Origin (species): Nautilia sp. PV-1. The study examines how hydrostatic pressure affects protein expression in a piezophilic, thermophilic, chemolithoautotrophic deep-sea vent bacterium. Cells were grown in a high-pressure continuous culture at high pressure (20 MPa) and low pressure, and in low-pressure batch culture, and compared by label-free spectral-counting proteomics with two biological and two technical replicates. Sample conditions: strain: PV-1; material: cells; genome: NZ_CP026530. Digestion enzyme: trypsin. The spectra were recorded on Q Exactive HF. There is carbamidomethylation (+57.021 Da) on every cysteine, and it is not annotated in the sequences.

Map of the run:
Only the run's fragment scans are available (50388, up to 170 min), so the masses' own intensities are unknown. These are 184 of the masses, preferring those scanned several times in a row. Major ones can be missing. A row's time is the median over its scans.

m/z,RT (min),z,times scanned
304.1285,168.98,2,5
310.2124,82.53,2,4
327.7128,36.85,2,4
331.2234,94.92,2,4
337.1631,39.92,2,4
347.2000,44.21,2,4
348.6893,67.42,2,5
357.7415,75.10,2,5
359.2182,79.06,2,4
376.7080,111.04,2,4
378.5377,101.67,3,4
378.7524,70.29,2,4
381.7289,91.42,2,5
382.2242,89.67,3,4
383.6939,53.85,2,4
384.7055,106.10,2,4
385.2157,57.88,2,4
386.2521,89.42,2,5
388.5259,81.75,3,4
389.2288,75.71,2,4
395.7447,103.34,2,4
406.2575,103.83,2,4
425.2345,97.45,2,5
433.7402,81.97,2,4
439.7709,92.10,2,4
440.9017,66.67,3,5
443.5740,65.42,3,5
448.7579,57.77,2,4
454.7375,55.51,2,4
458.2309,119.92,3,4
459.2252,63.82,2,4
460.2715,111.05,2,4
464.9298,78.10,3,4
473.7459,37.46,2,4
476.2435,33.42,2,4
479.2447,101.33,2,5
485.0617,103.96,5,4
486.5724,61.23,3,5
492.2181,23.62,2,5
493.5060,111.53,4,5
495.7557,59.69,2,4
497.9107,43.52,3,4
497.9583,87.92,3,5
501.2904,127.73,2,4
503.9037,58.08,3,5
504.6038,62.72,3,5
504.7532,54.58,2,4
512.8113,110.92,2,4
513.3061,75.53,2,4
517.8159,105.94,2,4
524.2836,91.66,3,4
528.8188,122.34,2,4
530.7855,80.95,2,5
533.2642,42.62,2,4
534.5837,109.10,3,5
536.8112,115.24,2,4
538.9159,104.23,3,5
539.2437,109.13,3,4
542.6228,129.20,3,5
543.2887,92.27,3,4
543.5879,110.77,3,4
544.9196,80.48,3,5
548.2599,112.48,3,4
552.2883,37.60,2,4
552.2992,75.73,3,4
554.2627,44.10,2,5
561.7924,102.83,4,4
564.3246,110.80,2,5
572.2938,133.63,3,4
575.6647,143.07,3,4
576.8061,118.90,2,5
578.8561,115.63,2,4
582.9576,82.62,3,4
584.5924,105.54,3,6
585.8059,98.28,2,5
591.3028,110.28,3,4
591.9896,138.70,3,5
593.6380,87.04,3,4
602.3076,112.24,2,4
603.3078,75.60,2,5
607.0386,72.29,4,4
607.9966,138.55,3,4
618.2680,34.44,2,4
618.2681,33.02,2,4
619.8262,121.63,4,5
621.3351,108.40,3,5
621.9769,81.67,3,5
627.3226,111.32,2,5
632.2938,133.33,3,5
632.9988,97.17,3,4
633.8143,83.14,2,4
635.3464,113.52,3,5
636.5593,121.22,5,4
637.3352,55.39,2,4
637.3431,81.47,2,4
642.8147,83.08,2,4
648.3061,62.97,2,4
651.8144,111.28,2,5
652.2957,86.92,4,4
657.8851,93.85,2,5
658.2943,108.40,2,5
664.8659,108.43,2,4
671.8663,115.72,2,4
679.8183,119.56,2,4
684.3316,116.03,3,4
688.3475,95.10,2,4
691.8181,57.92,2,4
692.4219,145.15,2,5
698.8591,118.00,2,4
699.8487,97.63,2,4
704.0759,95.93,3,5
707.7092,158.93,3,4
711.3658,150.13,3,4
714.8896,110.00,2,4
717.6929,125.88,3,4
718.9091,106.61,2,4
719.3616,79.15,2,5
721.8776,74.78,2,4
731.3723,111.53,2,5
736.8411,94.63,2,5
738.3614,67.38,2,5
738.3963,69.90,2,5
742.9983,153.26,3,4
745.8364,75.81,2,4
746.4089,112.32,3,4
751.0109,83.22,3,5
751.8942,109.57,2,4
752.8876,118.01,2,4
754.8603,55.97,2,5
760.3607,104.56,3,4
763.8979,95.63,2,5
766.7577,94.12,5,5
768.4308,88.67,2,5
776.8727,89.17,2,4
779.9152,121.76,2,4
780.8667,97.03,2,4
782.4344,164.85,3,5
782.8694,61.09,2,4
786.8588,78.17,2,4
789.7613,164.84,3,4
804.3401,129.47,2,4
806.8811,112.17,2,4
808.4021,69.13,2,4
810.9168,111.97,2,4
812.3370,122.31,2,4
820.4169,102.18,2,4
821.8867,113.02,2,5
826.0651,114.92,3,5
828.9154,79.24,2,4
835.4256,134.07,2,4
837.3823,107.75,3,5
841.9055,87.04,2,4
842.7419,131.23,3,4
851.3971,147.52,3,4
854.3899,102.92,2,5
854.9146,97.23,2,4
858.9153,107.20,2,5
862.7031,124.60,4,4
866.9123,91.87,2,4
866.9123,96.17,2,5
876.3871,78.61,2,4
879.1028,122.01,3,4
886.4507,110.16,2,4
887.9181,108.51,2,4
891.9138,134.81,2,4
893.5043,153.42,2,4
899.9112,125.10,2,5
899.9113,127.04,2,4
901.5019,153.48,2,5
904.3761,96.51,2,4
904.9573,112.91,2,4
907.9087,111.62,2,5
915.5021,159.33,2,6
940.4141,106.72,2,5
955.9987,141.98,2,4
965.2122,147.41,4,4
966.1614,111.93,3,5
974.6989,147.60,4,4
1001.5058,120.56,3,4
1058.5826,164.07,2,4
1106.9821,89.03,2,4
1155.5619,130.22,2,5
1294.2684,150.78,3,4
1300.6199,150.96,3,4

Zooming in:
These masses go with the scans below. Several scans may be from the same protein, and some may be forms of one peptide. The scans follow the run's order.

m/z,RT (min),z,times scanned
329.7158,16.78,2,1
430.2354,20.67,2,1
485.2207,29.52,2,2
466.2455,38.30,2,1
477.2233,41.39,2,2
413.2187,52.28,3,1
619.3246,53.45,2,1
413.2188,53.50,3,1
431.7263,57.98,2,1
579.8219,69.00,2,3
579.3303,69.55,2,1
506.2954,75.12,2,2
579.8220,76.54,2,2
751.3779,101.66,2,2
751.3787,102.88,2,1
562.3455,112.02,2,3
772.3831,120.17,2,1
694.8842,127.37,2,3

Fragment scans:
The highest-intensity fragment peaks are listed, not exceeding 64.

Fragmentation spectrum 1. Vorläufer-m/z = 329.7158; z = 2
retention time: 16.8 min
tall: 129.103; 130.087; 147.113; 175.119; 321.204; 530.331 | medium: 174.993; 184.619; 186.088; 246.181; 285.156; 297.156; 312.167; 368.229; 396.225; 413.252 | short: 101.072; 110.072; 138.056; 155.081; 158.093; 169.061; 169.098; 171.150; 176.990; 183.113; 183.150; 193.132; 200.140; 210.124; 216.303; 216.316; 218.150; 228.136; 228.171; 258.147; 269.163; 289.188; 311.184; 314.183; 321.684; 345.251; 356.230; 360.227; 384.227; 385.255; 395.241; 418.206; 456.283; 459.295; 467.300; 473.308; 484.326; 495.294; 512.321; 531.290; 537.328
Identified fragments:
  147.113 y1
  218.150 y2
  289.188 y3
  360.227 y4
  459.295 y5
  530.331 y6
  200.140 b2
  512.321 b6
  129.103 y1-H2O
  130.087 y1-NH3
  183.113 b2-NH3
  495.294 b6-NH3
  484.326 a6
  321.204 precursor-NH3²⁺
Peptide: KAVAAAK (prob. 99%)

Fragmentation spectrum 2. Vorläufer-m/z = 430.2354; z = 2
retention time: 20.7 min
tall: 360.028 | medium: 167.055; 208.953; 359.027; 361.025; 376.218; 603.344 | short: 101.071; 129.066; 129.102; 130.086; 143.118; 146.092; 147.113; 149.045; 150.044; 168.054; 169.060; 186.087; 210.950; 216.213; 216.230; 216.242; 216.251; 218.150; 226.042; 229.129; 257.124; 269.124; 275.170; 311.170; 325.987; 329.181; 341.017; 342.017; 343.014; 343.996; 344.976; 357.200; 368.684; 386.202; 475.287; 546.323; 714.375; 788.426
Identified fragments:
  147.113 y1
  218.150 y2
  275.170 y3
  376.218 y4
  475.287 y5
  546.323 y6
  603.344 y7
  788.426 y9
  129.066 b2
  257.124 b3
  129.102 y1-H2O
  130.086 y1-NH3
  714.375 y8-NH3
  357.200 y8-H2O²⁺
  386.202 y9-NH3²⁺
  101.071 a2
  229.129 a3
  329.181 internal GAVT
Peptide: AGQGAVTGAK (prob. 99%)

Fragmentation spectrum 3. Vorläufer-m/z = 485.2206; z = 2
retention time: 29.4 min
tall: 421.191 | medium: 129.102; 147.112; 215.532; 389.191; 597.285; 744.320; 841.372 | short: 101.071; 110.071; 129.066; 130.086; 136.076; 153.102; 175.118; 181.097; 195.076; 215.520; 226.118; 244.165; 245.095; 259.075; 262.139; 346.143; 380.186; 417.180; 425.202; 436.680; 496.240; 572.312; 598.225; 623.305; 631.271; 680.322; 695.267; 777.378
Identified fragments:
  147.112 y1
  262.139 y2
  425.202 y3
  496.240 y4
  597.285 y5
  744.320 y6
  841.372 y7
  421.191 y7²⁺
  129.066 b2
  226.118 b3
  129.102 y1-H2O
  130.086 y1-NH3
  680.322 y6-CH4SO
  777.378 y7-CH4SO
  389.191 y7-CH4SO²⁺
  101.071 a2
  245.095 internal PM[+15.9949]
  346.143 internal PM[+15.9949]T
  417.180 internal APM[+15.9949]T
  695.267 internal PM[+15.9949]TAYD
  136.076 immonium Y
Peptide: GAPM[+15.9949]TAYDK (prob. 99%)

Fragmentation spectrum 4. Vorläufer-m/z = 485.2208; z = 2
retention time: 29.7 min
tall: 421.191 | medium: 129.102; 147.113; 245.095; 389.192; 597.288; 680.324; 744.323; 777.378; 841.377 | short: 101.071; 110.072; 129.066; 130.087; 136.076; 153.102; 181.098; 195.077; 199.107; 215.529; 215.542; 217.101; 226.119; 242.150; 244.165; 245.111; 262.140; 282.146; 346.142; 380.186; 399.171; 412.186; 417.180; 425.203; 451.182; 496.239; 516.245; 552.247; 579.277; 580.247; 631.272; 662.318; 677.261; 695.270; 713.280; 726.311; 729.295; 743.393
The same precursor as scan 3 and at about the same time. Shared peaks include scan 3's y1, y2, y3, y4, y5, y6, y7 and y7²⁺.
Identified fragments:
  147.113 y1
  262.140 y2
  425.203 y3
  496.239 y4
  597.288 y5
  744.323 y6
  841.377 y7
  421.191 y7²⁺
  129.066 b2
  226.119 b3
  129.102 y1-H2O
  130.087 y1-NH3
  245.111 y2-NH3
  579.277 y5-H2O
  680.324 y6-CH4SO
  726.311 y6-H2O
  777.378 y7-CH4SO
  389.192 y7-CH4SO²⁺
  412.186 y7-H2O²⁺
  101.071 a2
  217.101 internal PM[+15.9949]-CO
  245.095 internal PM[+15.9949]
  346.142 internal PM[+15.9949]T
  417.180 internal APM[+15.9949]T
  451.182 internal TAYD
  580.247 internal PM[+15.9949]TAY
  695.270 internal PM[+15.9949]TAYD
  136.076 immonium Y
Peptide: GAPM[+15.9949]TAYDK (prob. 99%)

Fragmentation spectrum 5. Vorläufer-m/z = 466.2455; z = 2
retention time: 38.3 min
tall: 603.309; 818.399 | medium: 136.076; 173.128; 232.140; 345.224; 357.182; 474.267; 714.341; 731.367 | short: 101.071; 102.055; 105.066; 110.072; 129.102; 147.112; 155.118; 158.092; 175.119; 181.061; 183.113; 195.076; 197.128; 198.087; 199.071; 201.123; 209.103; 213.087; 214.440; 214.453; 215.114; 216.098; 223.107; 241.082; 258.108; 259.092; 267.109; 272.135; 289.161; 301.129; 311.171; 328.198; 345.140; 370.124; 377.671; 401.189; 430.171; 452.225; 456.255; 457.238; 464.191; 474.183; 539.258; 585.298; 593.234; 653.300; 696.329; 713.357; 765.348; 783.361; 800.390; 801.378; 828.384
Identified fragments:
  175.119 y1
  232.140 y2
  345.224 y3
  474.267 y4
  603.309 y5
  731.367 y6
  818.399 y7
  201.123 b2
  158.092 y1-NH3
  215.114 y2-NH3
  328.198 y3-NH3
  456.255 y4-H2O
  585.298 y5-H2O
  713.357 y6-H2O
  714.341 y6-NH3
  357.182 y6-H2O²⁺
  800.390 y7-H2O
  801.378 y7-NH3
  401.189 y7-NH3²⁺
  183.113 b2-H2O
  311.171 b3-H2O
  173.128 a2
  457.238 precursor-H2O²⁺
  198.087 internal SQ-H2O
  216.098 internal SQ
  241.082 internal EE-H2O
  258.108 internal QE
  259.092 internal EE
  345.140 internal SQE
  474.183 internal SQEE
  101.071 immonium Q
  102.055 immonium E
Peptide: ISQEEIGR (prob. 99%)

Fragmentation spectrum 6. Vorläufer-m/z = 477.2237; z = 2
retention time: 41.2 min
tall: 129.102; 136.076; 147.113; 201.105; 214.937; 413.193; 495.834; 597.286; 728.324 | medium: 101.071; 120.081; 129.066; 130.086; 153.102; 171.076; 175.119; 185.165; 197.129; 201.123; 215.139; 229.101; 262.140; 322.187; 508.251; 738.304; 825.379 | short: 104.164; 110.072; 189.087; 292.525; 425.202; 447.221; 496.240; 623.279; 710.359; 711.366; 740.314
Relative to scan 3, the neutral mass is about 15.99 Da lighter. Recurring here: that scan's b2, y1, y2, y3, y4 and y5. Moved by the same mass, divided by the ion's charge: that scan's y6 to 728.324, y7 to 825.379, y7²⁺ to 413.193.
Identified fragments:
  147.113 y1
  262.140 y2
  425.202 y3
  496.240 y4
  597.286 y5
  728.324 y6
  825.379 y7
  413.193 y7²⁺
  129.066 b2
  129.102 y1-H2O
  130.086 y1-NH3
  101.071 a2
  201.105 internal PM-CO
  229.101 internal PM
  136.076 immonium Y
Peptide: GAPMTAYDK (prob. 99%)

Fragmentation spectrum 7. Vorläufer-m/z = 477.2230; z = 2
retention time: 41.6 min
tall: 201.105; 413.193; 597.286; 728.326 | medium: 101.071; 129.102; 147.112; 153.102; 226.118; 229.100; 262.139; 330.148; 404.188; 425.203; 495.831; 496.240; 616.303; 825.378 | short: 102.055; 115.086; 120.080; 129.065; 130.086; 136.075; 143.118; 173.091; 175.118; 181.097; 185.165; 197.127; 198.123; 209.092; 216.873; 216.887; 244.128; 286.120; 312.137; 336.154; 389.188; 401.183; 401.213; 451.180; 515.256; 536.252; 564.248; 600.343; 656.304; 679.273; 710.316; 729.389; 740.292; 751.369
Same precursor as scan 6 and at about the same time. The peaks in common include that scan's y1, y2, y3, y4, y5, y6, y7 and y7²⁺.
Identified fragments:
  147.112 y1
  262.139 y2
  425.203 y3
  496.240 y4
  597.286 y5
  728.326 y6
  825.378 y7
  413.193 y7²⁺
  129.065 b2
  226.118 b3
  129.102 y1-H2O
  130.086 y1-NH3
  244.128 y2-H2O
  710.316 y6-H2O
  404.188 y7-H2O²⁺
  101.071 a2
  198.123 a3
  173.091 internal TA
  201.105 internal PM-CO
  229.100 internal PM
  312.137 internal PMT-H2O
  330.148 internal PMT
  336.154 internal TAY
  401.183 internal APMT
  451.180 internal TAYD
  564.248 internal PMTAY
  679.273 internal PMTAYD
  136.075 immonium Y
Peptide: GAPMTAYDK (prob. 99%)

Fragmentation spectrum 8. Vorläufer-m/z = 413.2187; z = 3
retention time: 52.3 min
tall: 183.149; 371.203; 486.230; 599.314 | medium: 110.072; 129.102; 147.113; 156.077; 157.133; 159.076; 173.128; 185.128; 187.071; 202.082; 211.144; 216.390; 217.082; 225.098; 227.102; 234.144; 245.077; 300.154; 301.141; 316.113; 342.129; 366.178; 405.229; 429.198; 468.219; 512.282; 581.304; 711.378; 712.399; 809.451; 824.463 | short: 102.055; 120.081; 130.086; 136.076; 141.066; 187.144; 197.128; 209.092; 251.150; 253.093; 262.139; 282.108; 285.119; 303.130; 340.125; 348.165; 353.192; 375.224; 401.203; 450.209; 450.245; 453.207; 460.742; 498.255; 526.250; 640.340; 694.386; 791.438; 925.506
Identified fragments:
  147.113 y1
  234.144 y2
  371.203 y3
  486.230 y4
  599.314 y5
  712.399 y6
  809.451 y7
  405.229 y7²⁺
  185.128 b2
  300.154 b3
  429.198 b4
  526.250 b5
  129.102 y1-H2O
  130.086 y1-NH3
  353.192 y3-H2O
  468.219 y4-H2O
  581.304 y5-H2O
  694.386 y6-H2O
  791.438 y7-H2O
  460.742 y8-H2O²⁺
  157.133 a2
  401.203 a4
  498.255 a5
  159.076 internal AD-CO
  183.149 internal PI-CO
  187.071 internal AD
  209.092 internal EP-H2O
  211.144 internal PI
  217.082 internal DE-CO
  225.098 internal HS
  227.102 internal EP
  245.077 internal DE
  253.093 internal DH
  316.113 internal ADE
  340.125 internal DHS
  342.129 internal DEP
  366.178 internal LDH
  453.207 internal LDHS
  102.055 immonium E
  110.072 immonium H
Peptide: IADEPILDHSK (prob. 99%)

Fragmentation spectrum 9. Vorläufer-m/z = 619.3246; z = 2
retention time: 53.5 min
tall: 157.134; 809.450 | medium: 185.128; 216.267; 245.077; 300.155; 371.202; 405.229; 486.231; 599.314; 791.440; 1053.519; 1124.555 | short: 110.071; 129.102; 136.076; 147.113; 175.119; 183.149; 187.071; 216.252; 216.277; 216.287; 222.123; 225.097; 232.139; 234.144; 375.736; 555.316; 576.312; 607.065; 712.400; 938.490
The same neutral mass as scan 8, at another charge. The peaks in common include that scan's y1, y2, y3, y4, y5, y6, y7 and y7²⁺.
Identified fragments:
  147.113 y1
  234.144 y2
  371.202 y3
  486.231 y4
  599.314 y5
  712.400 y6
  809.450 y7
  405.229 y7²⁺
  938.490 y8
  1053.519 y9
  1124.555 y10
  185.128 b2
  300.155 b3
  129.102 y1-H2O
  791.440 y7-H2O
  157.134 a2
  187.071 internal AD
  225.097 internal HS
  245.077 internal DE
  576.312 internal PILDH
  110.071 immonium H
Peptide: IADEPILDHSK (prob. 99%)

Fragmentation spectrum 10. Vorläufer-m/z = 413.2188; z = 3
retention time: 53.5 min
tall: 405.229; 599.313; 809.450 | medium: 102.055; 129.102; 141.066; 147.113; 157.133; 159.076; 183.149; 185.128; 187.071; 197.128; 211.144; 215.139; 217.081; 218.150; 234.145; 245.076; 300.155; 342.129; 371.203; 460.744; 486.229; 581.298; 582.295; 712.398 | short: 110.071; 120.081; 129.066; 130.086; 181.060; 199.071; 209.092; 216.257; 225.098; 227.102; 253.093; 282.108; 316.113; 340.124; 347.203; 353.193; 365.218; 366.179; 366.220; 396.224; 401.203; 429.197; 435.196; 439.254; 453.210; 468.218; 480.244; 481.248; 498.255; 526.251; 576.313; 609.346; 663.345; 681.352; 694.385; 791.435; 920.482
Same neutral mass as scan 9, in a different charge state and at about the same time. Shared peaks include that scan's y1, y2, y3, y4, y5, y6, y7 and y7²⁺.
Identified fragments:
  147.113 y1
  234.145 y2
  371.203 y3
  486.229 y4
  599.313 y5
  712.398 y6
  809.450 y7
  405.229 y7²⁺
  185.128 b2
  300.155 b3
  429.197 b4
  526.251 b5
  129.102 y1-H2O
  130.086 y1-NH3
  353.193 y3-H2O
  468.218 y4-H2O
  581.298 y5-H2O
  694.385 y6-H2O
  791.435 y7-H2O
  396.224 y7-H2O²⁺
  920.482 y8-H2O
  460.744 y8-H2O²⁺
  157.133 a2
  401.203 a4
  498.255 a5
  159.076 internal AD-CO
  183.149 internal PI-CO
  187.071 internal AD
  209.092 internal EP-H2O
  211.144 internal PI
  217.081 internal DE-CO
  225.098 internal HS
  227.102 internal EP
  245.076 internal DE
  253.093 internal DH
  316.113 internal ADE
  340.124 internal DHS
  342.129 internal DEP
  366.179 internal LDH
  439.254 internal PILD
  453.210 internal LDHS
  576.313 internal PILDH
  663.345 internal PILDHS
  102.055 immonium E
  110.071 immonium H
Peptide: IADEPILDHSK (prob. 99%)

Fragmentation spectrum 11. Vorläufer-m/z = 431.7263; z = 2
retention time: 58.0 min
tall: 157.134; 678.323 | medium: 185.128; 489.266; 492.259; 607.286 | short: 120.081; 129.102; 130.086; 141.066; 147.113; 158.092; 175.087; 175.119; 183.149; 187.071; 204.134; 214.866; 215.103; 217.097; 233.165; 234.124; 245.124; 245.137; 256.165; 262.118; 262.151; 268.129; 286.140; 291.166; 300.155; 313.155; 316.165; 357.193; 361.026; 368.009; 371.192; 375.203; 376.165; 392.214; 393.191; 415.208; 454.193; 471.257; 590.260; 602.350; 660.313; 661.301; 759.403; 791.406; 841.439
Identified fragments:
  175.119 y1
  393.191 y3
  492.259 y4
  607.286 y5
  678.323 y6
  791.406 y7
  185.128 b2
  256.165 b3
  371.192 b4
  158.092 y1-NH3
  376.165 y3-NH3
  590.260 y5-NH3
  660.313 y6-H2O
  661.301 y6-NH3
  157.134 a2
  187.071 internal AD
  215.103 internal DV
  286.140 internal ADV
  300.155 internal LAD
Peptide: ALADVM[+15.9949]AR (prob. 99%)

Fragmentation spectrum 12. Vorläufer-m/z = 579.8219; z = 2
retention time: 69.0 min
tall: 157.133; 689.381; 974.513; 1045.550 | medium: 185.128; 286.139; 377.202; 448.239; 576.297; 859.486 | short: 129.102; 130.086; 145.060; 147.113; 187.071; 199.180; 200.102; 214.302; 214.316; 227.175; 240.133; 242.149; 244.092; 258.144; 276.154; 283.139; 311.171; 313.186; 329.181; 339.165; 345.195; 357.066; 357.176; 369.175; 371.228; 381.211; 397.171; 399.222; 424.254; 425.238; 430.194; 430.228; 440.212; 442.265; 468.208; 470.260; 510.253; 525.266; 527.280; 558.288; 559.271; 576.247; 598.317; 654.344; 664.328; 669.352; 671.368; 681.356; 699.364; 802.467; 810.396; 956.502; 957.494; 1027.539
Identified fragments:
  147.113 y1
  276.154 y2
  377.202 y3
  448.239 y4
  576.297 y5
  689.381 y6
  345.195 y6²⁺
  802.467 y7
  859.486 y8
  974.513 y9
  1045.550 y10
  185.128 b2
  357.176 b4
  470.260 b5
  129.102 y1-H2O
  130.086 y1-NH3
  258.144 y2-H2O
  430.228 y4-H2O
  558.288 y5-H2O
  559.271 y5-NH3
  671.368 y6-H2O
  956.502 y9-H2O
  957.494 y9-NH3
  1027.539 y10-H2O
  339.165 b4-H2O
  157.133 a2
  329.181 a4
  442.265 a5
  187.071 internal AN[+0.9840]
  199.180 internal IL-CO
  200.102 internal QA
  227.175 internal IL
  242.149 internal LQ
  244.092 internal AN[+0.9840]G
  286.139 internal N[+0.9840]GI
  313.186 internal LQA
  399.222 internal N[+0.9840]GIL
  430.194 internal QATE
Peptide: IAN[+0.9840]GILQATEK (prob. 99%)

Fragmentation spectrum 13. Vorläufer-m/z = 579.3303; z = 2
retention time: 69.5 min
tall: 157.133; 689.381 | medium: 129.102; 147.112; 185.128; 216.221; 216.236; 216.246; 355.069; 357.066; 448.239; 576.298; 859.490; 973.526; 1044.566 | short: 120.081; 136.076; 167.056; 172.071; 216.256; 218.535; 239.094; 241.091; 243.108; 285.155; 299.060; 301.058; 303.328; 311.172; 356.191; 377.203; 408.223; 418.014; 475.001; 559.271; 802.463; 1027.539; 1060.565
Relative to scan 12, this peptide measures about 0.98 Da lighter. Shared peaks include scan 12's b2, y1, y3, y4, y5, y6, y7 and y8. Moved by the same mass: that scan's b4 to 356.191, y9 to 973.526, y10 to 1044.566.
Identified fragments:
  147.112 y1
  377.203 y3
  448.239 y4
  576.298 y5
  689.381 y6
  802.463 y7
  859.490 y8
  973.526 y9
  1044.566 y10
  185.128 b2
  356.191 b4
  129.102 y1-H2O
  559.271 y5-NH3
  1027.539 y10-NH3
  157.133 a2
  172.071 internal NG
  243.108 internal ANG
  285.155 internal NGI
Peptide: IANGILQATEK (prob. 99%)

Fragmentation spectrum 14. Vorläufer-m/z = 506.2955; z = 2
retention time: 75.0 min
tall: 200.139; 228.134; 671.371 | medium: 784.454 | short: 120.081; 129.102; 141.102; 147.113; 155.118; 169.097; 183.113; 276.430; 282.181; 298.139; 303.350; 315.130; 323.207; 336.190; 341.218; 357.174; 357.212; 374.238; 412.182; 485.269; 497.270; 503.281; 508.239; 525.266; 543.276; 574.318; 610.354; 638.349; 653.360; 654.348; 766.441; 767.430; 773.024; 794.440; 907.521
Identified fragments:
  147.113 y1
  374.238 y3
  503.281 y4
  574.318 y5
  671.371 y6
  336.190 y6²⁺
  784.454 y7
  228.134 b2
  341.218 b3
  638.349 b6
  129.102 y1-H2O
  357.212 y3-NH3
  485.269 y4-H2O
  653.360 y6-H2O
  654.348 y6-NH3
  766.441 y7-H2O
  767.430 y7-NH3
  323.207 b3-H2O
  200.139 a2
  610.354 a6
  141.102 internal PA-CO
  169.097 internal PA
  282.181 internal IPA
  298.139 internal PAE
  315.130 internal AEN
  357.174 internal ENL
  412.182 internal PAEN
  525.266 internal PAENL
Peptide: NIIPAENLK (prob. 99%)

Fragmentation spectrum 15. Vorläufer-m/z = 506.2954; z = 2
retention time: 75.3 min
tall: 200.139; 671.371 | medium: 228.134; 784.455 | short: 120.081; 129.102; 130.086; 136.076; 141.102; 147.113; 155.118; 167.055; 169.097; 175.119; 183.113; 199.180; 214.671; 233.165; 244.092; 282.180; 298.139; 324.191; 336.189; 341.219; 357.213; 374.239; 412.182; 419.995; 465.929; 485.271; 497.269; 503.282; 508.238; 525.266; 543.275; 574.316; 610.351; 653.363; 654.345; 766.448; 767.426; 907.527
The same precursor as scan 14 and at about the same time. Recurring here: that scan's b3, y1, y3, y4, y5, y6, y6²⁺ and y7.
Identified fragments:
  147.113 y1
  374.239 y3
  503.282 y4
  574.316 y5
  671.371 y6
  336.189 y6²⁺
  784.455 y7
  228.134 b2
  341.219 b3
  129.102 y1-H2O
  130.086 y1-NH3
  357.213 y3-NH3
  485.271 y4-H2O
  653.363 y6-H2O
  654.345 y6-NH3
  766.448 y7-H2O
  767.426 y7-NH3
  324.191 b3-NH3
  200.139 a2
  141.102 internal PA-CO
  169.097 internal PA
  244.092 internal EN
  282.180 internal IPA
  298.139 internal PAE
  412.182 internal PAEN
  525.266 internal PAENL
Peptide: NIIPAENLK (prob. 99%)

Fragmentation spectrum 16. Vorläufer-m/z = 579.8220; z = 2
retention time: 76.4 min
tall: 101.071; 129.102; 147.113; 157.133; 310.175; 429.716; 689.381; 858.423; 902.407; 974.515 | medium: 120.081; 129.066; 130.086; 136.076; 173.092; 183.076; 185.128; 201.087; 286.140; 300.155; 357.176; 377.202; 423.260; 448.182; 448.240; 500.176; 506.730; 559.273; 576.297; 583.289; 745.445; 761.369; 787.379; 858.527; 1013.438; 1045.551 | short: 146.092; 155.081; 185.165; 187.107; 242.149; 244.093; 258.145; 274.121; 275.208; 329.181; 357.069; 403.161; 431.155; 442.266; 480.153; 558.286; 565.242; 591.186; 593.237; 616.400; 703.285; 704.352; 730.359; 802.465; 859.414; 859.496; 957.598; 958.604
The same precursor as scan 12, but 7 min later. Shared peaks include scan 12's y1, y3, y4, y5, y6, y7, y9 and y10.
Identified fragments:
  147.113 y1
  377.202 y3
  448.240 y4
  576.297 y5
  689.381 y6
  802.465 y7
  974.515 y9
  1045.551 y10
  185.128 b2
  300.155 b3
  357.176 b4
  129.102 y1-H2O
  130.086 y1-NH3
  258.145 y2-H2O
  558.286 y5-H2O
  559.273 y5-NH3
  157.133 a2
  329.181 a4
  244.093 internal AN[+0.9840]G
  286.140 internal N[+0.9840]GI
  101.071 immonium Q
Peptide: IAN[+0.9840]GILQATEK (prob. 99%)

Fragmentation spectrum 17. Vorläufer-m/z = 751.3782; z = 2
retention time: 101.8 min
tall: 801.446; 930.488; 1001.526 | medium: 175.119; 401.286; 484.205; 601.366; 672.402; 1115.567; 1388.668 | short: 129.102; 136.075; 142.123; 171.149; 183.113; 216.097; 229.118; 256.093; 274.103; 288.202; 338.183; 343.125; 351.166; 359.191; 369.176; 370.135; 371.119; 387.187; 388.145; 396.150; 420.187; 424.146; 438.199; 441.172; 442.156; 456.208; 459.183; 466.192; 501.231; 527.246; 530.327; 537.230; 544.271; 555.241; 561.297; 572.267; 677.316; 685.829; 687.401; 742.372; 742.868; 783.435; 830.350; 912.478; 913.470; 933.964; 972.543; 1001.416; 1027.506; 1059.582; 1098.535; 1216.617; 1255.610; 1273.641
Identified fragments:
  175.119 y1
  288.202 y2
  401.286 y3
  530.327 y4
  601.366 y5
  672.402 y6
  801.446 y7
  930.488 y8
  1001.526 y9
  1115.567 y10
  1216.617 y11
  1273.641 y12
  1388.668 y13
  229.118 b2
  387.187 b4
  501.231 b5
  572.267 b6
  830.350 b8
  783.435 y7-H2O
  912.478 y8-H2O
  913.470 y8-NH3
  1098.535 y10-NH3
  685.829 y13-H2O²⁺
  369.176 b4-H2O
  484.205 b5-NH3
  555.241 b6-NH3
  359.191 a4
  544.271 a6
  742.372 precursor-H2O²⁺
  742.868 precursor-NH3²⁺
  216.097 internal TN
  256.093 internal DGT-H2O
  274.103 internal DGT
  388.145 internal DGTN
Peptide: LDGTNAEEAAEILR (prob. 99%)

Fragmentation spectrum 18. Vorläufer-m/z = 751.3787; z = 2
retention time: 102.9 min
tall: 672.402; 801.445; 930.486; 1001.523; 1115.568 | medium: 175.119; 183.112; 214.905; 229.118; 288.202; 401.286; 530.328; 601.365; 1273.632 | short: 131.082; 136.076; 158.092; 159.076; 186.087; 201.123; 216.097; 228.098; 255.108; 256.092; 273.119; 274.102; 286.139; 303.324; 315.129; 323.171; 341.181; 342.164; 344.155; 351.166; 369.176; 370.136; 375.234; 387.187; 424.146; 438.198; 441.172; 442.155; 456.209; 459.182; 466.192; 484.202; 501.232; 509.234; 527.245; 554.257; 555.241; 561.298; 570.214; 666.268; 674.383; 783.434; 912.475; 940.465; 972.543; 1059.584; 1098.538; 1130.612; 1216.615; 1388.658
Same precursor as scan 17. The peaks in common include scan 17's y6, y7, y8, y9, y10, y11, y12 and y13.
Identified fragments:
  175.119 y1
  288.202 y2
  401.286 y3
  530.328 y4
  601.365 y5
  672.402 y6
  801.445 y7
  930.486 y8
  1001.523 y9
  1115.568 y10
  1216.615 y11
  1273.632 y12
  1388.658 y13
  229.118 b2
  286.139 b3
  387.187 b4
  501.232 b5
  158.092 y1-NH3
  783.434 y7-H2O
  912.475 y8-H2O
  1098.538 y10-NH3
  369.176 b4-H2O
  484.202 b5-NH3
  554.257 b6-H2O
  555.241 b6-NH3
  201.123 a2
  131.082 internal GT-CO
  159.076 internal GT
  186.087 internal NA
  216.097 internal TN
  255.108 internal GTN-H2O
  256.092 internal DGT-H2O
  273.119 internal GTN
  274.102 internal DGT
  315.129 internal NAE
  344.155 internal GTNA
Peptide: LDGTNAEEAAEILR (prob. 99%)

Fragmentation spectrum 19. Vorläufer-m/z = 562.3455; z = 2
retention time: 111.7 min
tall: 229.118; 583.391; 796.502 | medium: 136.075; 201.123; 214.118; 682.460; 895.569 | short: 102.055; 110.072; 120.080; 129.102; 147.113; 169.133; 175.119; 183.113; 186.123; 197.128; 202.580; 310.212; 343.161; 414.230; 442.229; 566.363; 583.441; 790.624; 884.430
Identified fragments:
  175.119 y1
  583.391 y5
  682.460 y6
  796.502 y7
  895.569 y8
  229.118 b2
  442.229 b4
  566.363 y5-NH3
  201.123 a2
  414.230 a4
  169.133 internal VP-CO
  186.123 internal VN-CO
  197.128 internal VP
  214.118 internal VN
  310.212 internal PVI
  343.161 internal EVN
  102.055 immonium E
Peptide: VEVNVPVIVR (prob. 99%)

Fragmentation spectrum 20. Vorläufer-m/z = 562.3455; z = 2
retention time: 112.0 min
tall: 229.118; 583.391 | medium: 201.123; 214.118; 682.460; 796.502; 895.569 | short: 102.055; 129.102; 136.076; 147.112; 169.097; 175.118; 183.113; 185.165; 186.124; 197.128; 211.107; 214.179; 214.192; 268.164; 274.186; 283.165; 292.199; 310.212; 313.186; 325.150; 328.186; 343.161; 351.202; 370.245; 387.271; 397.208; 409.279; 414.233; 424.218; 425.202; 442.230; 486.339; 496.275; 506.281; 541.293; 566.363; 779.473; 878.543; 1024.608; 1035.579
The same precursor as scan 19 and at about the same time. Shared peaks include that scan's b2, b4, y1, y5, y6, y7 and y8.
Identified fragments:
  175.118 y1
  274.186 y2
  387.271 y3
  486.339 y4
  583.391 y5
  292.199 y5²⁺
  682.460 y6
  796.502 y7
  895.569 y8
  1024.608 y9
  229.118 b2
  328.186 b3
  442.230 b4
  541.293 b5
  370.245 y3-NH3
  566.363 y5-NH3
  779.473 y7-NH3
  878.543 y8-NH3
  211.107 b2-H2O
  424.218 b4-H2O
  425.202 b4-NH3
  201.123 a2
  414.233 a4
  186.124 internal VN-CO
  197.128 internal VP
  214.118 internal VN
  310.212 internal PVI
  313.186 internal VNV
  325.150 internal EVN-H2O
  343.161 internal EVN
  409.279 internal VPVI
  102.055 immonium E
Peptide: VEVNVPVIVR (prob. 99%)

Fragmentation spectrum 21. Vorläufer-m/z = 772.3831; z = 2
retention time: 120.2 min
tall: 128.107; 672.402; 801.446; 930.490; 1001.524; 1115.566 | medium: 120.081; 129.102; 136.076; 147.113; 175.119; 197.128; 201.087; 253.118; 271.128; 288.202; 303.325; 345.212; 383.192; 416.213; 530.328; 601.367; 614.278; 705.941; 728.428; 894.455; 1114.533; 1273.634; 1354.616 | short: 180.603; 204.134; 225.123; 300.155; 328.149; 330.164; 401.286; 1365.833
Relative to scan 18, this peptide measures about 42.01 Da heavier. Recurring here: that scan's y4, y5, y6, y7, y8, y9, y10 and y12. Moved by the same mass: scan 18's b2 to 271.128, b3 to 328.149.
Identified fragments:
  175.119 y1
  288.202 y2
  401.286 y3
  530.328 y4
  601.367 y5
  672.402 y6
  801.446 y7
  930.490 y8
  1001.524 y9
  1115.566 y10
  1273.634 y12
  271.128 b2
  328.149 b3
  614.278 b6
  253.118 b2-H2O
  128.107 a1
  300.155 a3
  201.087 internal AE
Peptide: [+42.0106]-LDGTNAEEAAEILR (prob. 85%); else another sequence or form (prob. 15%)

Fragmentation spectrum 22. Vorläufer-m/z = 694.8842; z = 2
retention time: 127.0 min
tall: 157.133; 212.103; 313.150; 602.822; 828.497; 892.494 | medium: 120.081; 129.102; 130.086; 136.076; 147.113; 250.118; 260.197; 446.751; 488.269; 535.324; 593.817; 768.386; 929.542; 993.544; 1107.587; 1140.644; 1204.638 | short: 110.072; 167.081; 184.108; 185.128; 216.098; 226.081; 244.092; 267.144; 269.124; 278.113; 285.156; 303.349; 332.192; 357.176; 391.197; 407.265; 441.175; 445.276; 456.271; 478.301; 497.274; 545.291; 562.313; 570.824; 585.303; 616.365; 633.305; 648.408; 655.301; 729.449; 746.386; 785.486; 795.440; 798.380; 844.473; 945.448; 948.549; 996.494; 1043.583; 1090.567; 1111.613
Identified fragments:
  147.113 y1
  260.197 y2
  407.265 y3
  478.301 y4
  535.324 y5
  648.408 y6
  795.440 y7
  892.494 y8
  446.751 y8²⁺
  993.544 y9
  1107.587 y10
  1204.638 y11
  602.822 y11²⁺
  185.128 b2
  497.274 b5
  129.102 y1-H2O
  130.086 y1-NH3
  828.497 y8-CH4SO
  929.542 y9-CH4SO
  488.269 y9-H2O²⁺
  1043.583 y10-CH4SO
  1090.567 y10-NH3
  545.291 y10-H2O²⁺
  1140.644 y11-CH4SO
  570.824 y11-CH4SO²⁺
  593.817 y11-H2O²⁺
  157.133 a2
  184.108 internal PN-CO
  212.103 internal PN
  216.098 internal NT
  313.150 internal PNT
  633.305 internal PM[+15.9949]LGAF
  120.081 immonium F
Peptide: AIPNTPM[+15.9949]LGAFIK (prob. 99%)

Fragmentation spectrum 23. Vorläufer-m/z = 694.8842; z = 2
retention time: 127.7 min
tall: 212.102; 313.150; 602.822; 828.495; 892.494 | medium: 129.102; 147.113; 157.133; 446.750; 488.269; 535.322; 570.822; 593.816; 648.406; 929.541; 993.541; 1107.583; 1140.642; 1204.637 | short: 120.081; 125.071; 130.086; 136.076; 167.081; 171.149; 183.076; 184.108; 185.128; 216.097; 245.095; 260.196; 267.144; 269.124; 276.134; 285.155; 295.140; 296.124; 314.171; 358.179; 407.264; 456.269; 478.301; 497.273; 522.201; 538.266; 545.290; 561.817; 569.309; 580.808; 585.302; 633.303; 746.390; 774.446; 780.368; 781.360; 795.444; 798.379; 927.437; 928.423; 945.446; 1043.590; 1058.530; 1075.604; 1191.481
Same precursor as scan 22. Recurring here: scan 22's y6, y7, y8, y8²⁺, y9, y10, y11 and y11²⁺.
Identified fragments:
  147.113 y1
  260.196 y2
  407.264 y3
  478.301 y4
  535.322 y5
  648.406 y6
  795.444 y7
  892.494 y8
  446.750 y8²⁺
  993.541 y9
  1107.583 y10
  1204.637 y11
  602.822 y11²⁺
  185.128 b2
  497.273 b5
  129.102 y1-H2O
  130.086 y1-NH3
  828.495 y8-CH4SO
  929.541 y9-CH4SO
  488.269 y9-H2O²⁺
  1043.590 y10-CH4SO
  545.290 y10-H2O²⁺
  1140.642 y11-CH4SO
  570.822 y11-CH4SO²⁺
  593.816 y11-H2O²⁺
  157.133 a2
  184.108 internal PN-CO
  212.102 internal PN
  216.097 internal NT
  245.095 internal PM[+15.9949]
  276.134 internal GAF
  295.140 internal PNT-H2O
  313.150 internal PNT
  358.179 internal PM[+15.9949]L
  633.303 internal PM[+15.9949]LGAF
  120.081 immonium F
Peptide: AIPNTPM[+15.9949]LGAFIK (prob. 99%)

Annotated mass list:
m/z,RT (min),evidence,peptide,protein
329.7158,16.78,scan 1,KAVAAAK,sucC
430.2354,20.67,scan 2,AGQGAVTGAK,Pyruvate synthase subunit PorC (B9L7Q6)
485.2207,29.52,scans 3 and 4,GAPM[+15.9949]TAYDK,Pyruvate synthase subunit PorC (B9L7Q6)
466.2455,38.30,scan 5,ISQEEIGR,Pyruvate synthase subunit PorC (B9L7Q6)
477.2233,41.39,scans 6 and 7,GAPMTAYDK,Pyruvate synthase subunit PorC (B9L7Q6)
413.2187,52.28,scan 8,IADEPILDHSK,Pyruvate synthase subunit PorC (B9L7Q6)
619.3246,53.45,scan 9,IADEPILDHSK,Pyruvate synthase subunit PorC (B9L7Q6)
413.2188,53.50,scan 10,IADEPILDHSK,Pyruvate synthase subunit PorC (B9L7Q6)
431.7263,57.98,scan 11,ALADVM[+15.9949]AR,Pyruvate synthase subunit PorC (B9L7Q6)
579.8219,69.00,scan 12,IAN[+0.9840]GILQATEK,sucC
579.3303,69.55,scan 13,IANGILQATEK,sucC
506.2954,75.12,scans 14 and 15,NIIPAENLK,sucC
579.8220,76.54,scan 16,IAN[+0.9840]GILQATEK,sucC
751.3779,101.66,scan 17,LDGTNAEEAAEILR,sucC
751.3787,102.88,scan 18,LDGTNAEEAAEILR,sucC
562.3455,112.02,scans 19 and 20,VEVNVPVIVR,sucC
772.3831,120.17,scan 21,[+42.0106]-LDGTNAEEAAEILR,sucC
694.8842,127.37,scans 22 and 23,AIPNTPM[+15.9949]LGAFIK,Pyruvate synthase subunit PorC (B9L7Q6)

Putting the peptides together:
- Scans 1, 12, 13, 14, 15, 16, 17, 18, 19, 20 and 21: 5 peptides of Succinate--CoA ligase [ADP-forming] subunit beta (sucC, B9L5I6, Nautilia profundicola). These scans cover residues 328-362, 368-376 and 381-387 of its 390 residues.
- Scans 2, 3, 4, 5, 6, 7, 8, 9, 10, 11, 22 and 23: 6 peptides of Pyruvate synthase subunit PorC (NAMH_0240, B9L7Q6, Nautilia profundicola). These scans cover residues 10-27, 44-63 and 124-144 of its 185 residues.